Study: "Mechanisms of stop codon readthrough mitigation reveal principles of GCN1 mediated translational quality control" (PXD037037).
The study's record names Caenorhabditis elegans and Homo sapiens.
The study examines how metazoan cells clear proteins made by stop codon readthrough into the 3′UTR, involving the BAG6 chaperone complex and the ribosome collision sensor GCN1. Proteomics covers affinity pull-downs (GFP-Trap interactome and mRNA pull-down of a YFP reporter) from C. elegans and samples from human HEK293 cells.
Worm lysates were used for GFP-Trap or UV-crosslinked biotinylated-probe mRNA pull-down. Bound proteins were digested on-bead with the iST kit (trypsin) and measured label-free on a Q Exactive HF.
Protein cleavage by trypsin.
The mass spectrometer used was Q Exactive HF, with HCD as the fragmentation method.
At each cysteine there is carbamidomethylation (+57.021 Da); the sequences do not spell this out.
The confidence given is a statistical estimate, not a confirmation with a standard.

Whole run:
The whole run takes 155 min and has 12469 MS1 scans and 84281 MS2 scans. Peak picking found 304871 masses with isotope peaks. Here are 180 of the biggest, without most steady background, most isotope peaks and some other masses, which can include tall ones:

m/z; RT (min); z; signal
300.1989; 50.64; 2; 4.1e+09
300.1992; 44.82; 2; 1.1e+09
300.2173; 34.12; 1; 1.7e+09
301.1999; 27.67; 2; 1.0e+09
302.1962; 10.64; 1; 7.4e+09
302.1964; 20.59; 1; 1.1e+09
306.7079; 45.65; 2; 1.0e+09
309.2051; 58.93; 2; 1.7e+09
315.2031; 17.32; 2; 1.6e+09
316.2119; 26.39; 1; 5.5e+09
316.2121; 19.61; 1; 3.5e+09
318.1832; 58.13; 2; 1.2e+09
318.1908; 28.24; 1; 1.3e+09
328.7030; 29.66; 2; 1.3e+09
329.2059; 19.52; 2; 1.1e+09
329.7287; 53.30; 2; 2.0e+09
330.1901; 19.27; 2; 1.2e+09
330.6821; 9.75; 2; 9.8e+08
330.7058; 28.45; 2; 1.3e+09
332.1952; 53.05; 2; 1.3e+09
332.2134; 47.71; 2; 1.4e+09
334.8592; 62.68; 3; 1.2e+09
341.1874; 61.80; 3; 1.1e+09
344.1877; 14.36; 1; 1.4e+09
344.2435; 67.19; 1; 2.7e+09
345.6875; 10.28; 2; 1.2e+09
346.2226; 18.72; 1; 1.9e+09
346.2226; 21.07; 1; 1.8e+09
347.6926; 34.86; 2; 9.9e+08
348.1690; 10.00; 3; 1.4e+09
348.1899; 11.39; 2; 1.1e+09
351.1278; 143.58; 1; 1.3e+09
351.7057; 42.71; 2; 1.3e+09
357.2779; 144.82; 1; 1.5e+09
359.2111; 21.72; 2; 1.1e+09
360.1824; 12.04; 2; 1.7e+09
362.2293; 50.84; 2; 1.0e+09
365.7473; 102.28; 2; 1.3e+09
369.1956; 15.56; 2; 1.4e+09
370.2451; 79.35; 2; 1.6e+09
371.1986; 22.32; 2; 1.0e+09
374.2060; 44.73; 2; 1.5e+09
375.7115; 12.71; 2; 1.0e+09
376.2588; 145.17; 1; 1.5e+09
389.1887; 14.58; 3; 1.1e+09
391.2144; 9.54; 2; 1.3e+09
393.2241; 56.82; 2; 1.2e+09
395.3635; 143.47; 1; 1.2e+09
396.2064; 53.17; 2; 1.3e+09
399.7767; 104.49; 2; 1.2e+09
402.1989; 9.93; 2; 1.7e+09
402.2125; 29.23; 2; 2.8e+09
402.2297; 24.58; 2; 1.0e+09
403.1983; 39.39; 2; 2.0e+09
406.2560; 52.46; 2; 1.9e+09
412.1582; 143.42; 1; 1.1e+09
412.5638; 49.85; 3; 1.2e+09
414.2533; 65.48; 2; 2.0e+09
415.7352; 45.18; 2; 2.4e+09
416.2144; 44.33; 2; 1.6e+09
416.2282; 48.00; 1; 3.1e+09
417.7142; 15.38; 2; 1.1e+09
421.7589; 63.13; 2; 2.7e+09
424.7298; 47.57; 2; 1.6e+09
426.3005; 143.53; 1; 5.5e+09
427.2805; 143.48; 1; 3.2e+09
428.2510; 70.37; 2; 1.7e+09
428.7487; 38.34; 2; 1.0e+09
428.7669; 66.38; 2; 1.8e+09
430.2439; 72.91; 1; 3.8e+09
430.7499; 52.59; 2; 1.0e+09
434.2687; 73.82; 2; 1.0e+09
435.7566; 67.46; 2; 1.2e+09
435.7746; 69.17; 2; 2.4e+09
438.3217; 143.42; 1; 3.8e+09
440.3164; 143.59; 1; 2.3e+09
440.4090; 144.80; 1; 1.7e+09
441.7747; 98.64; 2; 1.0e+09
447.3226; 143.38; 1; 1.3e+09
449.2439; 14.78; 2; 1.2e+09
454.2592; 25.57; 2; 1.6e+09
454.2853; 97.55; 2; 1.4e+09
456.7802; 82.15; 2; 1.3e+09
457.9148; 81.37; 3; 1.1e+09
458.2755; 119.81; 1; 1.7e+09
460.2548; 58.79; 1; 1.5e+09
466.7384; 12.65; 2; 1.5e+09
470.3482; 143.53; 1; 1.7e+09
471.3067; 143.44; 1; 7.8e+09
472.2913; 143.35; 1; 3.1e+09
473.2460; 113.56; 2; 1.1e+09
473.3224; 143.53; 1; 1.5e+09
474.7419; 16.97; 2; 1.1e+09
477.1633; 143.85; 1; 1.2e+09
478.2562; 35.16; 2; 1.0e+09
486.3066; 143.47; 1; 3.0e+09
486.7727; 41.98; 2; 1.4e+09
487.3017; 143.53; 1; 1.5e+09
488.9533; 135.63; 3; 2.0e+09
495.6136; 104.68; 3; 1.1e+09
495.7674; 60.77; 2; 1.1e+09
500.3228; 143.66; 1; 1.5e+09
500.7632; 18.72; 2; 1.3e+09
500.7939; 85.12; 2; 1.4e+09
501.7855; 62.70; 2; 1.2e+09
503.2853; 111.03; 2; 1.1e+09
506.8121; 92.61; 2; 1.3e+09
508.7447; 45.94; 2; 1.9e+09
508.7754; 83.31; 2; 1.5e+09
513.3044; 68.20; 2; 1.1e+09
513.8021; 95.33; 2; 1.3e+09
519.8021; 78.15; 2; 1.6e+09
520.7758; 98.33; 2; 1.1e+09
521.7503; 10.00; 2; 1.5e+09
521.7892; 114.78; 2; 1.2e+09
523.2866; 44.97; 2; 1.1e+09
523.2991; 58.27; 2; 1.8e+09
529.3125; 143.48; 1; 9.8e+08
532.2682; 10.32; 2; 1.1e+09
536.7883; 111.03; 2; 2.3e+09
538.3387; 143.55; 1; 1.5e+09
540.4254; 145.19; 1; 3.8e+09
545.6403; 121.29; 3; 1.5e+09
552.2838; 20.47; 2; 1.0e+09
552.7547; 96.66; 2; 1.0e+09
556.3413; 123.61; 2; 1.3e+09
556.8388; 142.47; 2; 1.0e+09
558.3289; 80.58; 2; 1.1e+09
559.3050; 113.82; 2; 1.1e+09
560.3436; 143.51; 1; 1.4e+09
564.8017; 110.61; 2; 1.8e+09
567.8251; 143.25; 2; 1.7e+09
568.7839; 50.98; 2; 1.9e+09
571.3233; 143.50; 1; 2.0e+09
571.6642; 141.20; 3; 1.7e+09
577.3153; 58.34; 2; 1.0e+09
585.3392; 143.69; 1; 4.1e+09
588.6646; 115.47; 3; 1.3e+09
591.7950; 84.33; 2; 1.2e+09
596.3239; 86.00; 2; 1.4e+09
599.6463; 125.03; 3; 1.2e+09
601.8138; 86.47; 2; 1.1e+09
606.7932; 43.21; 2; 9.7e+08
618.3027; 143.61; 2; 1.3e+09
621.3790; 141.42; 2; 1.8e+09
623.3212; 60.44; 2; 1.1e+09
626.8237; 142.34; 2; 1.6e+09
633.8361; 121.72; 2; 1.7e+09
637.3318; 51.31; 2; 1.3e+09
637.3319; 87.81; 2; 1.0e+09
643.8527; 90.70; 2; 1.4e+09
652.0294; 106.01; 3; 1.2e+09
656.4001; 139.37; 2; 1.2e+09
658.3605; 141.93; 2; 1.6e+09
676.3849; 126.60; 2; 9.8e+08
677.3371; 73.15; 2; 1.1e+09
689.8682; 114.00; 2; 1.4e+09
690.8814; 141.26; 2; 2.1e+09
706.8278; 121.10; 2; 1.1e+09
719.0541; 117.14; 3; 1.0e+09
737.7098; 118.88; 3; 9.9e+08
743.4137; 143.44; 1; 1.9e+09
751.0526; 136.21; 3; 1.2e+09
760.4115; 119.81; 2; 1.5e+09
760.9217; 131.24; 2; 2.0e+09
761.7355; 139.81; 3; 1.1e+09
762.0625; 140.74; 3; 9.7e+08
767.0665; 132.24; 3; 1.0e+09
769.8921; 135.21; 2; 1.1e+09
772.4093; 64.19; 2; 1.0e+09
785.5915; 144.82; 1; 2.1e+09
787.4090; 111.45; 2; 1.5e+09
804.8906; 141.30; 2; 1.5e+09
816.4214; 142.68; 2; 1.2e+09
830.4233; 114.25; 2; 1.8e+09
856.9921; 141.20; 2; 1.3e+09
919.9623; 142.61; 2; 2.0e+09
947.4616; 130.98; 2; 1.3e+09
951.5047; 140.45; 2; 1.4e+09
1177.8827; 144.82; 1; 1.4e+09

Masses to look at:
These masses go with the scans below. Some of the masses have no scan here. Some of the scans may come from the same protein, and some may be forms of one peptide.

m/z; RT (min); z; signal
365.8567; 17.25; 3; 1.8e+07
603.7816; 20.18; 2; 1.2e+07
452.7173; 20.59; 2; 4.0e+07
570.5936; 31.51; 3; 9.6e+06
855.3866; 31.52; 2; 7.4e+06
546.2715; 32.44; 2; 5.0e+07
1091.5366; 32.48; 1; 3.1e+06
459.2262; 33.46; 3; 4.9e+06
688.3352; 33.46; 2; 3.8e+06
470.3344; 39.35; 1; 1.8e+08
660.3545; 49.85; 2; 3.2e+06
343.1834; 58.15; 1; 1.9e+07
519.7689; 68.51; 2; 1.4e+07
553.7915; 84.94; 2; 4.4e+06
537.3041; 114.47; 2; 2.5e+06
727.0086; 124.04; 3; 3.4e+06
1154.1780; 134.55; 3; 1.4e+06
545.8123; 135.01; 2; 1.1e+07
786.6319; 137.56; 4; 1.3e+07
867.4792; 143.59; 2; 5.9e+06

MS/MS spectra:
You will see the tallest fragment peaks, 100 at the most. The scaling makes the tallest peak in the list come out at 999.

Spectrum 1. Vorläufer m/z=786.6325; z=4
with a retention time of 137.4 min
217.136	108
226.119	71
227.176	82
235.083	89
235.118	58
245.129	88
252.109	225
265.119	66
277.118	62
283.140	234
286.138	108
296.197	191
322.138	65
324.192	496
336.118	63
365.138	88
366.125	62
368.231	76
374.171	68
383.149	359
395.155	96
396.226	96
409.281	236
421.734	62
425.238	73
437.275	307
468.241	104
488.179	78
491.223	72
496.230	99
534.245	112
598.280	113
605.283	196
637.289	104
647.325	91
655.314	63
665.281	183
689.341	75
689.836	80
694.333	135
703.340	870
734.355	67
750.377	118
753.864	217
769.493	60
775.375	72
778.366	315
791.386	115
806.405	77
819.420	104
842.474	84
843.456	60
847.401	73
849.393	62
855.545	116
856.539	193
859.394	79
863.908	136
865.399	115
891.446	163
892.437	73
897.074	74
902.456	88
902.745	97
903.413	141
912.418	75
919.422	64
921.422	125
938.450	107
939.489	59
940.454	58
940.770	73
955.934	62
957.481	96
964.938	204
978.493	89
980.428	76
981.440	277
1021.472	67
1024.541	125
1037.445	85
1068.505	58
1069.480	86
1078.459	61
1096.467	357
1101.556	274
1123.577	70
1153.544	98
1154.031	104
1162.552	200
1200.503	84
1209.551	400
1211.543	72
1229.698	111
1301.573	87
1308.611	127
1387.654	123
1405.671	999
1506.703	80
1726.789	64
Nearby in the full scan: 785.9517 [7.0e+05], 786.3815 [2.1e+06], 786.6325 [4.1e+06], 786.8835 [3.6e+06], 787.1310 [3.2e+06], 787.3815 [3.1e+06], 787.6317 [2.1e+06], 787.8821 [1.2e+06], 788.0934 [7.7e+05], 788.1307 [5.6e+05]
Peptide: not identified

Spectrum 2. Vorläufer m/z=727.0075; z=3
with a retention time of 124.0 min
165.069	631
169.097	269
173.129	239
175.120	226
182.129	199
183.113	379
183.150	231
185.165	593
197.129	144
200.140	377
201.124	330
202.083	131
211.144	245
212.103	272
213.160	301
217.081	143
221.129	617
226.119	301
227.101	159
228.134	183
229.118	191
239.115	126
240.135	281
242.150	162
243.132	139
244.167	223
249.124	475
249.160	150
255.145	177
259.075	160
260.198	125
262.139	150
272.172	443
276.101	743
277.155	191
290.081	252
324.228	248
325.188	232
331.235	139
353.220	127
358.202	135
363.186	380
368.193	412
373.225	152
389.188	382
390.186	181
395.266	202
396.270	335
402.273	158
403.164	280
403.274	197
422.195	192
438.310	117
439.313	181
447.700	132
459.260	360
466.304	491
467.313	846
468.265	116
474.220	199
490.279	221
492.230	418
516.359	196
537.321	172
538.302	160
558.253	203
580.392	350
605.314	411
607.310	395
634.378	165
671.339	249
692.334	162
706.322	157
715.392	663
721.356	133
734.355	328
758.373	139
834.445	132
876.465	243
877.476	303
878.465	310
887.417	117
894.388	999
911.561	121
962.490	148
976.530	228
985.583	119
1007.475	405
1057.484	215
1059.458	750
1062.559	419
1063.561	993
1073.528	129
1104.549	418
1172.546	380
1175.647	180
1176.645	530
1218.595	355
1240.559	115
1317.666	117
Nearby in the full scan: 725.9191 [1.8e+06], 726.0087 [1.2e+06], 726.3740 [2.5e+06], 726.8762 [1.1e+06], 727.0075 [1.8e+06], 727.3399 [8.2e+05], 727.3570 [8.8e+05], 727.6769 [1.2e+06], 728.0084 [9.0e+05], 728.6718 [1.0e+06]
Peptide: KEGDQLSEGDLLCEIETDK [99%]
From: Dihydrolipoyllysine-residue acetyltransferase component of pyruvate dehydrogenase complex, mitochondrial (dlat-1, Q19749)
Peak labels: 262.139 = y2; 363.186 = y3; 492.230 = y4; 605.314 = y5; 734.355 = y6; 894.388 = y7; 447.700 = y7^2; 1007.475 = y8; 558.253 = b5; 671.339 = b6; 758.373 = b7; 887.417 = b8; 1059.458 = b10; 1172.546 = b11; 474.220 = y4-H2O; 240.135 = b2-H2O

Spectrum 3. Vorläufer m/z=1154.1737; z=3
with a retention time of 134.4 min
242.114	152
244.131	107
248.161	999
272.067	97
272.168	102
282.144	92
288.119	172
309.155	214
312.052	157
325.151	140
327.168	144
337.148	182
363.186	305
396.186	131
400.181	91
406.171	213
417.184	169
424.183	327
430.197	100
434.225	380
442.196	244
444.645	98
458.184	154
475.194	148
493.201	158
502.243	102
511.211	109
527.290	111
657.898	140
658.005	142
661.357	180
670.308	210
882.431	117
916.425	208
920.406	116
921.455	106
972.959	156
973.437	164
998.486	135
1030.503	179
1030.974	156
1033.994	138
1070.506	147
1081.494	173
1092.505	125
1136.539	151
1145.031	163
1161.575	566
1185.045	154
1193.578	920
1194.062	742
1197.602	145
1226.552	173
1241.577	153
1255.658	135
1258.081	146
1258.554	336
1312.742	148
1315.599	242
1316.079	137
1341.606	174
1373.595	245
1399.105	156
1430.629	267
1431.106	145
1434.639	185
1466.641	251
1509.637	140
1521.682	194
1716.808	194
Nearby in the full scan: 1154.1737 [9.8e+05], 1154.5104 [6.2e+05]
Peptide: EAGPSSADDDEPQTDIDFYVDRDM[Oxidation]INIADTK at M+1 [98%]
From: Eukaryotic translation initiation factor 3 subunit L (eif-3.L, Q95QW0)
Peak labels: 248.161 = y2; 363.186 = y3; 434.225 = y4; 661.357 = y6; 921.455 = y8; 1716.808 = y14; 916.425 = y15^2; 972.959 = y16^2; 1030.503 = y17^2; 1145.031 = y19^2; 1193.578 = y20^2; 1258.081 = y21^2; 1315.599 = y22^2; 1430.629 = y24^2; 1509.637 = y26^2; 442.196 = b5; 998.486 = y17-CH4SO^2; 1136.539 = y19-NH3^2; 1185.045 = y20-NH3^2; 337.148 = b4-H2O; 424.183 = b5-H2O; 511.211 = b6-H2O; 242.114 = int(GPS); 288.119 = int(ADT); 309.155 = int(PQT-H2O); 327.168 = int(PQT); 458.184 = int(PSSAD)

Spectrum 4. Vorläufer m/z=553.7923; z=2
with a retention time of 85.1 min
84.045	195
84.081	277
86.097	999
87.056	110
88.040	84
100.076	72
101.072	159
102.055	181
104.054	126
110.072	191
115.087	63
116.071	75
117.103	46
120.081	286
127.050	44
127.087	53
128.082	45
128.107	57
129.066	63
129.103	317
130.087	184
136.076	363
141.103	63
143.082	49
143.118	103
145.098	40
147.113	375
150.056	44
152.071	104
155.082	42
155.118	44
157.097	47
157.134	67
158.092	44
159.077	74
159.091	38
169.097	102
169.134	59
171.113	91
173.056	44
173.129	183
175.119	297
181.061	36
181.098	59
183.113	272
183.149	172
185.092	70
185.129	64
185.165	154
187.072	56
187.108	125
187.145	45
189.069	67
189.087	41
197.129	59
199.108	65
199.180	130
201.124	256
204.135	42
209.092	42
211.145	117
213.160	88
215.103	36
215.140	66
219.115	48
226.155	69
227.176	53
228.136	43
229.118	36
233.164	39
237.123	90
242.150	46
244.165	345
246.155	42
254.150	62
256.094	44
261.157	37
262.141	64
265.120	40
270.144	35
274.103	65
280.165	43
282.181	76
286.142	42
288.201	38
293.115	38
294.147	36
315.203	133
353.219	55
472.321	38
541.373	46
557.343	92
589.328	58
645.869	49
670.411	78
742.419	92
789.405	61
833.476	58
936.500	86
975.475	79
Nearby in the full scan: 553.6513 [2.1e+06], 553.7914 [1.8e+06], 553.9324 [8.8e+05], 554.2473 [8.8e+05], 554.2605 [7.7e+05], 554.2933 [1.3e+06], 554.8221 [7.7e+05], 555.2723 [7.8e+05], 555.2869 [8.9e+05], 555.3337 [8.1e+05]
Peptide: GDTYELLAPK [99%]
From: ACB domain-containing protein (maa-1, Q9XTZ5)
Peak labels: 147.113 = y1; 244.165 = y2; 315.203 = y3; 541.373 = y5; 670.411 = y6; 833.476 = y7; 173.056 = b2; 274.103 = b3; 129.103 = y1-H2O; 130.087 = y1-NH3; 226.155 = y2-H2O; 256.094 = b3-H2O; 282.181 = int(LAP); 84.045 = immonium E-H2O; 84.081 = immonium K-NH3; 86.097 = immonium L/I; 88.040 = immonium D; 102.055 = immonium E; 136.076 = immonium Y

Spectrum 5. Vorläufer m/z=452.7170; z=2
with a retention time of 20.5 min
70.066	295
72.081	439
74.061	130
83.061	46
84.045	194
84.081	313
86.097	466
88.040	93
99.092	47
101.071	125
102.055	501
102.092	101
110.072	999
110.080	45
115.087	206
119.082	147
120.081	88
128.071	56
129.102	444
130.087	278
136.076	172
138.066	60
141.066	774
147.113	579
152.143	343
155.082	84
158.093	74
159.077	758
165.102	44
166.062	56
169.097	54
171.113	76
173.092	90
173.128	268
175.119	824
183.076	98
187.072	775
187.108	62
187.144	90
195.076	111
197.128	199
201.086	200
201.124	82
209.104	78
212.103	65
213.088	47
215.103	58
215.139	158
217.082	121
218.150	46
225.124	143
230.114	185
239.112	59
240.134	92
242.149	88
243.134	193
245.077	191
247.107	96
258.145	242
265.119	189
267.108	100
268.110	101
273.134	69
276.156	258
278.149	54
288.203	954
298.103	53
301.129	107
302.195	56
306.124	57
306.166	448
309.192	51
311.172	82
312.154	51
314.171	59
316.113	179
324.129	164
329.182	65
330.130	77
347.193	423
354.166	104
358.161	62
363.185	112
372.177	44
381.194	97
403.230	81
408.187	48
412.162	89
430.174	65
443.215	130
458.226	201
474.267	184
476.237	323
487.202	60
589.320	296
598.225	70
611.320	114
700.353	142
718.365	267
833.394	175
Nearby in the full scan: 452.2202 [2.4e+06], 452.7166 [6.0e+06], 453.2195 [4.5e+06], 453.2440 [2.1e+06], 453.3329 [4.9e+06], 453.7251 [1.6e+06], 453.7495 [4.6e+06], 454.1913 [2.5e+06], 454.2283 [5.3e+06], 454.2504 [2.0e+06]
Peptide: ADELEAEK [99%]
From: DUF148 domain-containing protein (CELE_Y47G6A.15, Q65XX4)
Peak labels: 147.113 = y1; 276.156 = y2; 347.193 = y3; 476.237 = y4; 589.320 = y5; 718.365 = y6; 833.394 = y7; 187.072 = b2; 316.113 = b3; 129.102 = y1-H2O; 130.087 = y1-NH3; 258.145 = y2-H2O; 329.182 = y3-H2O; 458.226 = y4-H2O; 700.353 = y6-H2O; 298.103 = b3-H2O; 159.077 = a2; 314.171 = int(LEA); 330.130 = int(EAE); 354.166 = int(ELE-H2O); 358.161 = int(DEL); 372.177 = int(ELE); 443.215 = int(ELEA); 487.202 = int(DELE); 84.045 = immonium E-H2O; 84.081 = immonium K-NH3; 86.097 = immonium L/I; 88.040 = immonium D; 102.055 = immonium E

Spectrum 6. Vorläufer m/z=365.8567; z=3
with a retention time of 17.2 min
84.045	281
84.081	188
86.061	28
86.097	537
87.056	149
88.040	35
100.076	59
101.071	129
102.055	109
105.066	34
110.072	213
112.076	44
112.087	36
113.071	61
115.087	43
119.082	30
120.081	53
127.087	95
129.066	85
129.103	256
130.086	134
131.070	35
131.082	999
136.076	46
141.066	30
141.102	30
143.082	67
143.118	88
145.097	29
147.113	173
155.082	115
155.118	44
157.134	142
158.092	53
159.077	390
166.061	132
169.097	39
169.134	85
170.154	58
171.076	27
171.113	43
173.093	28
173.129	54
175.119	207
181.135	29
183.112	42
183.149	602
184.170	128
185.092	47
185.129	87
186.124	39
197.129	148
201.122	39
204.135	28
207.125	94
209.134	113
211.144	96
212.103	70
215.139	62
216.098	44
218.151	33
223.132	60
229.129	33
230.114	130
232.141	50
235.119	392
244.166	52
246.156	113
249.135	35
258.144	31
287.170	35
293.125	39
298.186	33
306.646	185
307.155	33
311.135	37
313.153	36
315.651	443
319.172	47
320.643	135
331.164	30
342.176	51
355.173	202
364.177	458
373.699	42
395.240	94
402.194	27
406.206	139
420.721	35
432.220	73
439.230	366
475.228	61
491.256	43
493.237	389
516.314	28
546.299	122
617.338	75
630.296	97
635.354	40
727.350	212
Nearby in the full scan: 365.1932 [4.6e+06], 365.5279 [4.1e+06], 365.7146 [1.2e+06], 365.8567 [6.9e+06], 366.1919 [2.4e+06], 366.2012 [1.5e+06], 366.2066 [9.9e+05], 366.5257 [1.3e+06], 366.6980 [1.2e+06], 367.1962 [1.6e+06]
Peptide: SAPIPHSSSGR [99%]
From: Dihydrolipoyllysine-residue acetyltransferase component of pyruvate dehydrogenase complex, mitochondrial (dlat-1, Q19749)
Peak labels: 175.119 = y1; 232.141 = y2; 319.172 = y3; 406.206 = y4; 493.237 = y5; 630.296 = y6; 315.651 = y6^2; 727.350 = y7; 364.177 = y7^2; 420.721 = y8^2; 159.077 = b2; 158.092 = y1-NH3; 475.228 = y5-H2O; 306.646 = y6-H2O^2; 355.173 = y7-H2O^2; 141.066 = b2-H2O; 131.082 = a2; 141.102 = int(AP-CO); 169.097 = int(AP); 183.149 = int(PI-CO); 207.125 = int(PH-CO); 211.144 = int(PI); 235.119 = int(PH); 86.097 = immonium L/I; 110.072 = immonium H; 112.087 = immonium R-NH3

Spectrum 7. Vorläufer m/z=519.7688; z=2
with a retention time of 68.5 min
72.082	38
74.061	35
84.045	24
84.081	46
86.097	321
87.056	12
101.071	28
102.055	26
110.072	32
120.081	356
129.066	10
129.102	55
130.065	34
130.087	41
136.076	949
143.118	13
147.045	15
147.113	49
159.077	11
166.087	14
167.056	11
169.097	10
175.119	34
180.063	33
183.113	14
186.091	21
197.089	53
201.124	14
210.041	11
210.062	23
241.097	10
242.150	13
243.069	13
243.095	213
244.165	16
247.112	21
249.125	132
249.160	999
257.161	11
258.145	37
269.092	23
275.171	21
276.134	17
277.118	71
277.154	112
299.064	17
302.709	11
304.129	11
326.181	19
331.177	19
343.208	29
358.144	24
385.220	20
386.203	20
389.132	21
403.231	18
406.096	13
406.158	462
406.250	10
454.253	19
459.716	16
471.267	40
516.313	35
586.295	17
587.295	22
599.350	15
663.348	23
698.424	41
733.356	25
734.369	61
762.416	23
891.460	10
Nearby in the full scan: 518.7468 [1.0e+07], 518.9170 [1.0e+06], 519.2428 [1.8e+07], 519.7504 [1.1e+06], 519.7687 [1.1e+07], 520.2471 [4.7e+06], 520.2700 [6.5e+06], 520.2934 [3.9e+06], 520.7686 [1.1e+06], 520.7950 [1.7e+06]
Peptide: FEVM[Oxidation]LQQK [99%]
From: Large ribosomal subunit protein mL64 (CELE_K07A1.10, P90915)
Peak labels: 147.113 = y1; 275.171 = y2; 403.231 = y3; 516.313 = y4; 663.348 = y5; 762.416 = y6; 891.460 = y7; 277.118 = b2; 129.102 = y1-H2O; 130.087 = y1-NH3; 257.161 = y2-H2O; 258.145 = y2-NH3; 385.220 = y3-H2O; 386.203 = y3-NH3; 599.350 = y5-CH4SO; 249.125 = a2; 72.082 = immonium V; 84.045 = immonium E-H2O; 84.081 = immonium K-NH3; 86.097 = immonium L/I; 101.071 = immonium Q; 102.055 = immonium E; 120.081 = immonium F

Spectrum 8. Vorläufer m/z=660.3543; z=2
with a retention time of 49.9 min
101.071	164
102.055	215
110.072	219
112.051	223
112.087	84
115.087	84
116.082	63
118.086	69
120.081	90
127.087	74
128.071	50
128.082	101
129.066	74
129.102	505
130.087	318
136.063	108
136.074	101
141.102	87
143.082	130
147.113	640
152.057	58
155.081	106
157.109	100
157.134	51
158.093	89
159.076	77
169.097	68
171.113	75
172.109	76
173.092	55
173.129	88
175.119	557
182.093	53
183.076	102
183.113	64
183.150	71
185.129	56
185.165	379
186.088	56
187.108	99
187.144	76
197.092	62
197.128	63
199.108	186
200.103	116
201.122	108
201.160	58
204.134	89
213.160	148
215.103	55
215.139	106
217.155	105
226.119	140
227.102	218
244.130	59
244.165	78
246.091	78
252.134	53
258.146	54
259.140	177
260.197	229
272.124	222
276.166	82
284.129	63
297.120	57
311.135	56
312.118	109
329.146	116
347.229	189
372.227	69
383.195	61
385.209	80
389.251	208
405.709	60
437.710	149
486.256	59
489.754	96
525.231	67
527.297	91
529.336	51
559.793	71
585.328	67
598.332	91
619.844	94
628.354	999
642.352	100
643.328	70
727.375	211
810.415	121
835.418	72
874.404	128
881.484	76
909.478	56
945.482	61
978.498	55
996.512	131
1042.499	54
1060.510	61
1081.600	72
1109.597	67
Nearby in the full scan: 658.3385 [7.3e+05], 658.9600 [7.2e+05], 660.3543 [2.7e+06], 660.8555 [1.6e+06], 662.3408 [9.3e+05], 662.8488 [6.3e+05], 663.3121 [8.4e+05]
Peptide: RQLEAEM[Oxidation]VSLK [99%]
From: DUF148 domain-containing protein (CELE_Y47G6A.15, Q65XX4)
Peak labels: 147.113 = y1; 260.197 = y2; 347.229 = y3; 527.297 = b4; 598.332 = b5; 727.375 = b6; 874.404 = b7; 437.710 = b7^2; 1060.510 = b9; 129.102 = y1-H2O; 130.087 = y1-NH3; 529.336 = y5-CH4SO; 810.415 = b7-CH4SO; 909.478 = b8-CH4SO; 996.512 = b9-CH4SO; 1042.499 = b9-H2O; 1109.597 = b10-CH4SO; 628.354 = parent-CH4SO^2; 101.071 = immonium Q; 102.055 = immonium E; 112.087 = immonium R-NH3

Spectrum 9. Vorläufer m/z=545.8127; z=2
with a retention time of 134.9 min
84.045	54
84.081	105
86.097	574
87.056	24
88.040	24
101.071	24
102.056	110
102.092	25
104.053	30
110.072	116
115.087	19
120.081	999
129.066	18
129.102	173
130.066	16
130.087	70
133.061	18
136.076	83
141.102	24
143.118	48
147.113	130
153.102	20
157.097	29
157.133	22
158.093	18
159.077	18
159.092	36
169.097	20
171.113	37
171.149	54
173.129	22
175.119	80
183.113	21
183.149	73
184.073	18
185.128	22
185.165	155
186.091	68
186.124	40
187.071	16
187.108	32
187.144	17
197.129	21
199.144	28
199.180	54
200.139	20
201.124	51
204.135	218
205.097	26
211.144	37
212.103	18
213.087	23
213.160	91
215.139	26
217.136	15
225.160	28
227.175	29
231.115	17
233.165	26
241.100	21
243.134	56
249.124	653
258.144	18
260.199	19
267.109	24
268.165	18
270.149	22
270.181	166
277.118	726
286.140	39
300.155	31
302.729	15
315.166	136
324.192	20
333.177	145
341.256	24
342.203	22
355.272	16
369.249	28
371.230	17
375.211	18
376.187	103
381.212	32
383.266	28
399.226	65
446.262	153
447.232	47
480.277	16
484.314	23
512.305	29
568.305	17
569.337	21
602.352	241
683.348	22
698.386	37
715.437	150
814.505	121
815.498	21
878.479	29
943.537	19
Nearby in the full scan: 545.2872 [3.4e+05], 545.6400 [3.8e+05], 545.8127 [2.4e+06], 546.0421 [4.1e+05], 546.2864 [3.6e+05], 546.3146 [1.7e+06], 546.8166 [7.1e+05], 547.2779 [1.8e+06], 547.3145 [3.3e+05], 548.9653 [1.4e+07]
Peptide: FEVLGVLEGK [99%]
From: ACB domain-containing protein (maa-1, Q9XTZ5)
Peak labels: 147.113 = y1; 204.135 = y2; 333.177 = y3; 446.262 = y4; 602.352 = y6; 715.437 = y7; 814.505 = y8; 277.118 = b2; 376.187 = b3; 129.102 = y1-H2O; 130.087 = y1-NH3; 186.124 = y2-H2O; 187.108 = y2-NH3; 315.166 = y3-H2O; 249.124 = a2; 143.118 = int(LG-CO); 157.097 = int(GV); 159.077 = int(EG-CO); 171.113 = int(LG); 185.165 = int(VL-CO); 187.071 = int(EG); 213.160 = int(VL); 215.139 = int(LE-CO); 243.134 = int(LE); 270.181 = int(VLG); 300.155 = int(LEG); 324.192 = int(EVL-H2O); 342.203 = int(EVL); 369.249 = int(VLGV); 383.266 = int(LGVL); 399.226 = int(EVLG); 84.045 = immonium E-H2O; 84.081 = immonium K-NH3; 86.097 = immonium L/I; 102.056 = immonium E; 120.081 = immonium F

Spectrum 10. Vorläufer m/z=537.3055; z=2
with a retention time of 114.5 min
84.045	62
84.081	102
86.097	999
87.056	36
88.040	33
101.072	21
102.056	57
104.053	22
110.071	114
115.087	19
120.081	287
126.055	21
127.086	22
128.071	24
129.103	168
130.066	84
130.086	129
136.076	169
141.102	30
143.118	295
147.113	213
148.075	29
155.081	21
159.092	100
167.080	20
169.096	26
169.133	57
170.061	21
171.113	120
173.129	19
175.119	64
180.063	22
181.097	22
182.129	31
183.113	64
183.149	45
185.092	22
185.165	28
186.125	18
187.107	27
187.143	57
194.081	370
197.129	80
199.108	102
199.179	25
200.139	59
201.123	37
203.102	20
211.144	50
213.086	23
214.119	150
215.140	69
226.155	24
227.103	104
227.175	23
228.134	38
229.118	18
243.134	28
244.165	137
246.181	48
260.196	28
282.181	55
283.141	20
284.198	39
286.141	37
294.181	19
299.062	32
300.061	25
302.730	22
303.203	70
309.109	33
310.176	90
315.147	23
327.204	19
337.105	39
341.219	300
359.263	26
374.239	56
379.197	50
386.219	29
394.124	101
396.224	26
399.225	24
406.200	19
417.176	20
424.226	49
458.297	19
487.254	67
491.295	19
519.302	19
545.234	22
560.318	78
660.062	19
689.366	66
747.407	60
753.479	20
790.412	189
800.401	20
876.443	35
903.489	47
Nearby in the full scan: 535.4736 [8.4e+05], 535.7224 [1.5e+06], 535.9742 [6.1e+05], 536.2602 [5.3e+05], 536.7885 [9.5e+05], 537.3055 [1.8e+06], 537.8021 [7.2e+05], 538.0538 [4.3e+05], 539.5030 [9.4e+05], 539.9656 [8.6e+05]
Peptide: GLITEWAGVK [99%]
From: Conserved oligomeric Golgi complex subunit 4 (cogc-4, Q95XZ0)
Peak labels: 147.113 = y1; 246.181 = y2; 303.203 = y3; 374.239 = y4; 560.318 = y5; 689.366 = y6; 790.412 = y7; 903.489 = y8; 171.113 = b2; 284.198 = b3; 129.103 = y1-H2O; 130.086 = y1-NH3; 143.118 = a2; 228.134 = int(AGV); 315.147 = int(WAG); 417.176 = int(TEW); 84.045 = immonium E-H2O; 84.081 = immonium K-NH3; 86.097 = immonium L/I; 102.056 = immonium E; 159.092 = immonium W

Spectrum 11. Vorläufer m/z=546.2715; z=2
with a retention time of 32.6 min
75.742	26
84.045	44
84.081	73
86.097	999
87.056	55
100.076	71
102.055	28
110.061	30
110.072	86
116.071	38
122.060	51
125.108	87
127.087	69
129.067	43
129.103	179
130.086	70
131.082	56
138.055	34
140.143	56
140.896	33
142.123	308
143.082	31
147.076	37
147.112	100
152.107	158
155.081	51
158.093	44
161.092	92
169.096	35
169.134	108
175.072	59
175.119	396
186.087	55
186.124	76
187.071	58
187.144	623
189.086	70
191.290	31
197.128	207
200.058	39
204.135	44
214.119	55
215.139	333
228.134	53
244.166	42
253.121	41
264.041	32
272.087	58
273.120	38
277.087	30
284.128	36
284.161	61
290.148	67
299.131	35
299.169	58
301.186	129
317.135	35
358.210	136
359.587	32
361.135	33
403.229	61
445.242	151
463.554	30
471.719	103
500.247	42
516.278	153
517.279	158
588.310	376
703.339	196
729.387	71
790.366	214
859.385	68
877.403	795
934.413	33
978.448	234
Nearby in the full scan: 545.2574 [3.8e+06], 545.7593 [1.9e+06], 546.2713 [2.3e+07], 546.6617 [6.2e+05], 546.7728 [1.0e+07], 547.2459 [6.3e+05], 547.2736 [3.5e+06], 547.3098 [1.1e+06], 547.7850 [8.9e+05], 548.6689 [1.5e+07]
Peptide: LTSSDANLDR [99%]
From: DUF148 domain-containing protein (CELE_Y47G6A.15, Q65XX4)
Peak labels: 175.119 = y1; 290.148 = y2; 403.229 = y3; 517.279 = y4; 588.310 = y5; 703.339 = y6; 790.366 = y7; 877.403 = y8; 978.448 = y9; 215.139 = b2; 158.093 = y1-NH3; 273.120 = y2-NH3; 500.247 = y4-NH3; 859.385 = y8-H2O; 197.128 = b2-H2O; 284.161 = b3-H2O; 187.144 = a2; 147.076 = int(SS-CO); 161.092 = int(TS-CO); 175.072 = int(SS); 186.087 = int(AN); 187.071 = int(DA); 189.086 = int(TS); 228.134 = int(NL); 361.135 = int(SSDA); 86.097 = immonium L/I; 87.056 = immonium N

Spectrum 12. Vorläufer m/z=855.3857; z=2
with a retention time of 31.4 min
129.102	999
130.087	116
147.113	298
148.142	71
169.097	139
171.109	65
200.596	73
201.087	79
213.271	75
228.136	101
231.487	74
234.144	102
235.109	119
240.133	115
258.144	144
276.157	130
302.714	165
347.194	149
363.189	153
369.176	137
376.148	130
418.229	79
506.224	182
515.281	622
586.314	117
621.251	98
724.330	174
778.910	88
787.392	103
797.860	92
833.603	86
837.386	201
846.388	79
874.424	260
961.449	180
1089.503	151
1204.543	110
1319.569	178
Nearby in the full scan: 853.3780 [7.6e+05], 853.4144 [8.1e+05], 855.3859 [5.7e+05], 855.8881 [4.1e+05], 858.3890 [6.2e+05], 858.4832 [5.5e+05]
Peptide: DFKDDGASSGGSAPAAEK [99%]
From: Dihydrolipoyllysine-residue acetyltransferase component of pyruvate dehydrogenase complex, mitochondrial (dlat-1, Q19749)
Peak labels: 147.113 = y1; 276.157 = y2; 347.194 = y3; 418.229 = y4; 515.281 = y5; 586.314 = y6; 787.392 = y9; 874.424 = y10; 961.449 = y11; 1089.503 = y13; 1204.543 = y14; 1319.569 = y15; 724.330 = y16^2; 797.860 = y17^2; 506.224 = b4; 621.251 = b5; 129.102 = y1-H2O; 130.087 = y1-NH3; 258.144 = y2-H2O; 235.109 = a2; 846.388 = parent-H2O^2; 169.097 = int(AP); 201.087 = int(AE); 240.133 = int(APA); 369.176 = int(PAAE)

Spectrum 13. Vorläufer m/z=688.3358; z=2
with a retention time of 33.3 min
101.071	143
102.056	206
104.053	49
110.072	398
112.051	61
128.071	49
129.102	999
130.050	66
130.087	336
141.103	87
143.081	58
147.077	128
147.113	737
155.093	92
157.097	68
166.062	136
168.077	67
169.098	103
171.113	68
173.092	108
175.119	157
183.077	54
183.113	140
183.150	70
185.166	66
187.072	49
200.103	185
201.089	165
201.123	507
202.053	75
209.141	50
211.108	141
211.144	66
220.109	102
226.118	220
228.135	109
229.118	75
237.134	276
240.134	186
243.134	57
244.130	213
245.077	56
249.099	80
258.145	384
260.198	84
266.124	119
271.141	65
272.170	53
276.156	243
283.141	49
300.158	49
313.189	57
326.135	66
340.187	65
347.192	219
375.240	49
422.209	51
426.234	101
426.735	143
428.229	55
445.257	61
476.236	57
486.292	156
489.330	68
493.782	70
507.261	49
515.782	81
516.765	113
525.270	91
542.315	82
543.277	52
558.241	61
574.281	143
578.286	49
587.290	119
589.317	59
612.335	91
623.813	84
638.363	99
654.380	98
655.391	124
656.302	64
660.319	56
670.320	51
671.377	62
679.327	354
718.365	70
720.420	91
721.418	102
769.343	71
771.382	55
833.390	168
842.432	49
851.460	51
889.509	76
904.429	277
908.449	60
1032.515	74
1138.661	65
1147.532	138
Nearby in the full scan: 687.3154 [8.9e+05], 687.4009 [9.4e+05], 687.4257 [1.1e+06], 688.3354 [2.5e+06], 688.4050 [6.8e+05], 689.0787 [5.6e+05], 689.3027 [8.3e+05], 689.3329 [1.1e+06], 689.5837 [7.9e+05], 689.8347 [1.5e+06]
Compared with scan 5, the neutral mass is about 471.24 Da heavier. The peaks in common include that scan's y1, y2, y3, y4, y5, y6 and y7.
Peptide: EVDKADELEAEK [99%]
From: DUF148 domain-containing protein (CELE_Y47G6A.15, Q65XX4)
Peak labels: 147.113 = y1; 276.156 = y2; 347.192 = y3; 476.236 = y4; 589.317 = y5; 718.365 = y6; 833.390 = y7; 904.429 = y8; 1032.515 = y9; 516.765 = y9^2; 574.281 = y10^2; 623.813 = y11^2; 229.118 = b2; 543.277 = b5; 129.102 = y1-H2O; 130.087 = y1-NH3; 258.145 = y2-H2O; 211.108 = b2-H2O; 326.135 = b3-H2O; 525.270 = b5-H2O; 769.343 = b7-H2O; 102.056 = a1; 201.123 = a2; 679.327 = parent-H2O^2

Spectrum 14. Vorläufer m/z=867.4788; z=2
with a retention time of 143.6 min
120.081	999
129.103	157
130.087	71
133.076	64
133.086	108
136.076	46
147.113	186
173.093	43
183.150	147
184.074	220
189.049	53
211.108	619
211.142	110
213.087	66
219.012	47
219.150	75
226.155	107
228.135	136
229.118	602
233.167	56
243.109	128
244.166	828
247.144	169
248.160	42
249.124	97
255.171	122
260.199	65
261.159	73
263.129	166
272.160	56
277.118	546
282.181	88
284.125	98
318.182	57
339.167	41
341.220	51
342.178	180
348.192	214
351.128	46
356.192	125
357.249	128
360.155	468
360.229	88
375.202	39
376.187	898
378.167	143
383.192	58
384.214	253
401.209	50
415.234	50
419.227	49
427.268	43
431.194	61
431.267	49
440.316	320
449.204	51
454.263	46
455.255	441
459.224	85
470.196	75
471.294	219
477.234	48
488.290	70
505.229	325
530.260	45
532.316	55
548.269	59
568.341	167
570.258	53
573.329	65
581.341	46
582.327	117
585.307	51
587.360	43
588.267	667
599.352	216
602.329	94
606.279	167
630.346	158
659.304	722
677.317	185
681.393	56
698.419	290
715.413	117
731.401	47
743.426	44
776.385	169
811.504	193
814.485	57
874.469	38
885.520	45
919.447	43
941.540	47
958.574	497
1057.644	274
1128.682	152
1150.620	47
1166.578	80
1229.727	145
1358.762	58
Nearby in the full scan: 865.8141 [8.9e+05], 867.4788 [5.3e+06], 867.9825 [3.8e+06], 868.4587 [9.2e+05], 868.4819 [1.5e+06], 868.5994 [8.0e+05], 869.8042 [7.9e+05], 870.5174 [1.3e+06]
Peptide: [Acetyl]-SVFETAVFIVQNLPK [99%]
From: ACB domain-containing protein (maa-1, Q9XTZ5)
Peak labels: 147.113 = y1; 244.166 = y2; 357.249 = y3; 471.294 = y4; 599.352 = y5; 698.419 = y6; 811.504 = y7; 958.574 = y8; 1057.644 = y9; 1128.682 = y10; 1229.727 = y11; 1358.762 = y12; 229.118 = b2; 376.187 = b3; 505.229 = b4; 606.279 = b5; 677.317 = b6; 776.385 = b7; 129.103 = y1-H2O; 130.087 = y1-NH3; 226.155 = y2-H2O; 454.263 = y4-NH3; 582.327 = y5-NH3; 681.393 = y6-NH3; 941.540 = y8-NH3; 211.108 = b2-H2O; 588.267 = b5-H2O; 659.304 = b6-H2O; 348.192 = a3; 477.234 = a4; 173.093 = int(TA); 183.150 = int(LP-CO); 211.142 = int(LP); 219.150 = int(VF-CO); 228.135 = int(VQ); 233.167 = int(FI-CO); 243.109 = int(QN); 247.144 = int(VF); 249.124 = int(FE-CO); 261.159 = int(FI); 272.160 = int(TAV); 277.118 = int(FE); 318.182 = int(AVF); 341.220 = int(IVQ); 342.178 = int(VQN); 356.192 = int(QNL); 360.155 = int(FET-H2O); 360.229 = int(VFI); 378.167 = int(FET); 419.227 = int(TAVF); 431.267 = int(AVFI); 449.204 = int(FETA); 488.290 = int(FIVQ); 120.081 = immonium F

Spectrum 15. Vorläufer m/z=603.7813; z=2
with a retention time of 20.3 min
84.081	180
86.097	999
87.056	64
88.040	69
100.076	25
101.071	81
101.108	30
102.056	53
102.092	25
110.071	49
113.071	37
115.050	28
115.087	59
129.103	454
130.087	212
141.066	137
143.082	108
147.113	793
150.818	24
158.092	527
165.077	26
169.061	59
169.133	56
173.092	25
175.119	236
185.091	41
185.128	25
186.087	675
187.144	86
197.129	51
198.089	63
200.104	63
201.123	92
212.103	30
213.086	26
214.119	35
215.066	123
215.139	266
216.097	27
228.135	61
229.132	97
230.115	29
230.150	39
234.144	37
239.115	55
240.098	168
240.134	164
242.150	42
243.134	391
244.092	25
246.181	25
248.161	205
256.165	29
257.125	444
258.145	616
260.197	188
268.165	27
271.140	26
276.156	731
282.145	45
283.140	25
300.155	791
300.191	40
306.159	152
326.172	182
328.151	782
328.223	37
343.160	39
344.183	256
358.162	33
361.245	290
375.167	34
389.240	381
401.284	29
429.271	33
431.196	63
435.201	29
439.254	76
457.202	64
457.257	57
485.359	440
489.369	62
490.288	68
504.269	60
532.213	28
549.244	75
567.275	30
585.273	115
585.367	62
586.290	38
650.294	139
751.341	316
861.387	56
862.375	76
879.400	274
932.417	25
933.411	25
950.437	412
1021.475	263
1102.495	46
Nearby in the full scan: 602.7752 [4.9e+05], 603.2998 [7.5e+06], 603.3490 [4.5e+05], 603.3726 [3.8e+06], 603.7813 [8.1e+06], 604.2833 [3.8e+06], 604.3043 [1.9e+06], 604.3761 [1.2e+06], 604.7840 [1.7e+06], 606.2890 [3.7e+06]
Peptide: NAAAQTTNEMR [99%]
From: DUF148 domain-containing protein (CELE_Y47G6A.15, Q65XX4)
Peak labels: 175.119 = y1; 306.159 = y2; 435.201 = y3; 549.244 = y4; 650.294 = y5; 751.341 = y6; 879.400 = y7; 950.437 = y8; 1021.475 = y9; 186.087 = b2; 257.125 = b3; 861.387 = y7-H2O; 862.375 = y7-NH3; 431.196 = y7-H2O^2; 932.417 = y8-H2O; 933.411 = y8-NH3; 169.061 = b2-NH3; 239.115 = b3-H2O; 240.098 = b3-NH3; 87.056 = a1; 158.092 = a2; 229.132 = a3; 214.119 = int(AAA); 271.140 = int(AAQ); 101.071 = immonium Q; 102.056 = immonium E

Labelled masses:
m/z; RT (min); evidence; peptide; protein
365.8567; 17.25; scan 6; SAPIPHSSSGR; dlat-1
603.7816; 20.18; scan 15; NAAAQTTNEMR; DUF148 domain-containing protein (Q65XX4)
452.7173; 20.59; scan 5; ADELEAEK; DUF148 domain-containing protein (Q65XX4)
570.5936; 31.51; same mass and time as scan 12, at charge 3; DFKDDGASSGGSAPAAEK; dlat-1
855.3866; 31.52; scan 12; DFKDDGASSGGSAPAAEK; dlat-1
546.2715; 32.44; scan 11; LTSSDANLDR; DUF148 domain-containing protein (Q65XX4)
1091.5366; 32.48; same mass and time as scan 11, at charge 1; LTSSDANLDR; DUF148 domain-containing protein (Q65XX4)
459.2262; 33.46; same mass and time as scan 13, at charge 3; EVDKADELEAEK; DUF148 domain-containing protein (Q65XX4)
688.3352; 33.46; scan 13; EVDKADELEAEK; DUF148 domain-containing protein (Q65XX4)
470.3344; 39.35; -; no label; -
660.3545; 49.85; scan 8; RQLEAEM[Oxidation]VSLK; DUF148 domain-containing protein (Q65XX4)
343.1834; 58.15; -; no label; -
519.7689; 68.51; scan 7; FEVM[Oxidation]LQQK; Large ribosomal subunit protein mL64 (P90915)
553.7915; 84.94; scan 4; GDTYELLAPK; maa-1
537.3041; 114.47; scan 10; GLITEWAGVK; cogc-4
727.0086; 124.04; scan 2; KEGDQLSEGDLLCEIETDK; dlat-1
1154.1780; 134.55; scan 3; EAGPSSADDDEPQTDIDFYVDRDM[Oxidation]INIADTK at M+1; eif-3.L
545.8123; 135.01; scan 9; FEVLGVLEGK; maa-1
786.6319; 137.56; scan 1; no label; -
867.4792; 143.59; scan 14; [Acetyl]-SVFETAVFIVQNLPK; maa-1

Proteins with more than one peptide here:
- Scans 2, 6 and 12: 3 peptides of Dihydrolipoyllysine-residue acetyltransferase component of pyruvate dehydrogenase complex, mitochondrial (dlat-1, Q19749). These scans cover residues 100-118, 164-181 and 209-219 of its 507 residues.
- Scans 4, 9 and 14: 3 peptides of ACB domain-containing protein (maa-1, Q9XTZ5). These scans cover residues 2-16 and 99-118 of its 266 residues.
- Scans 5, 8, 11, 13 and 15: 5 peptides of DUF148 domain-containing protein (CELE_Y47G6A.15, Q65XX4). These scans cover residues 70-92, 123-132 and 177-187 of its 278 residues.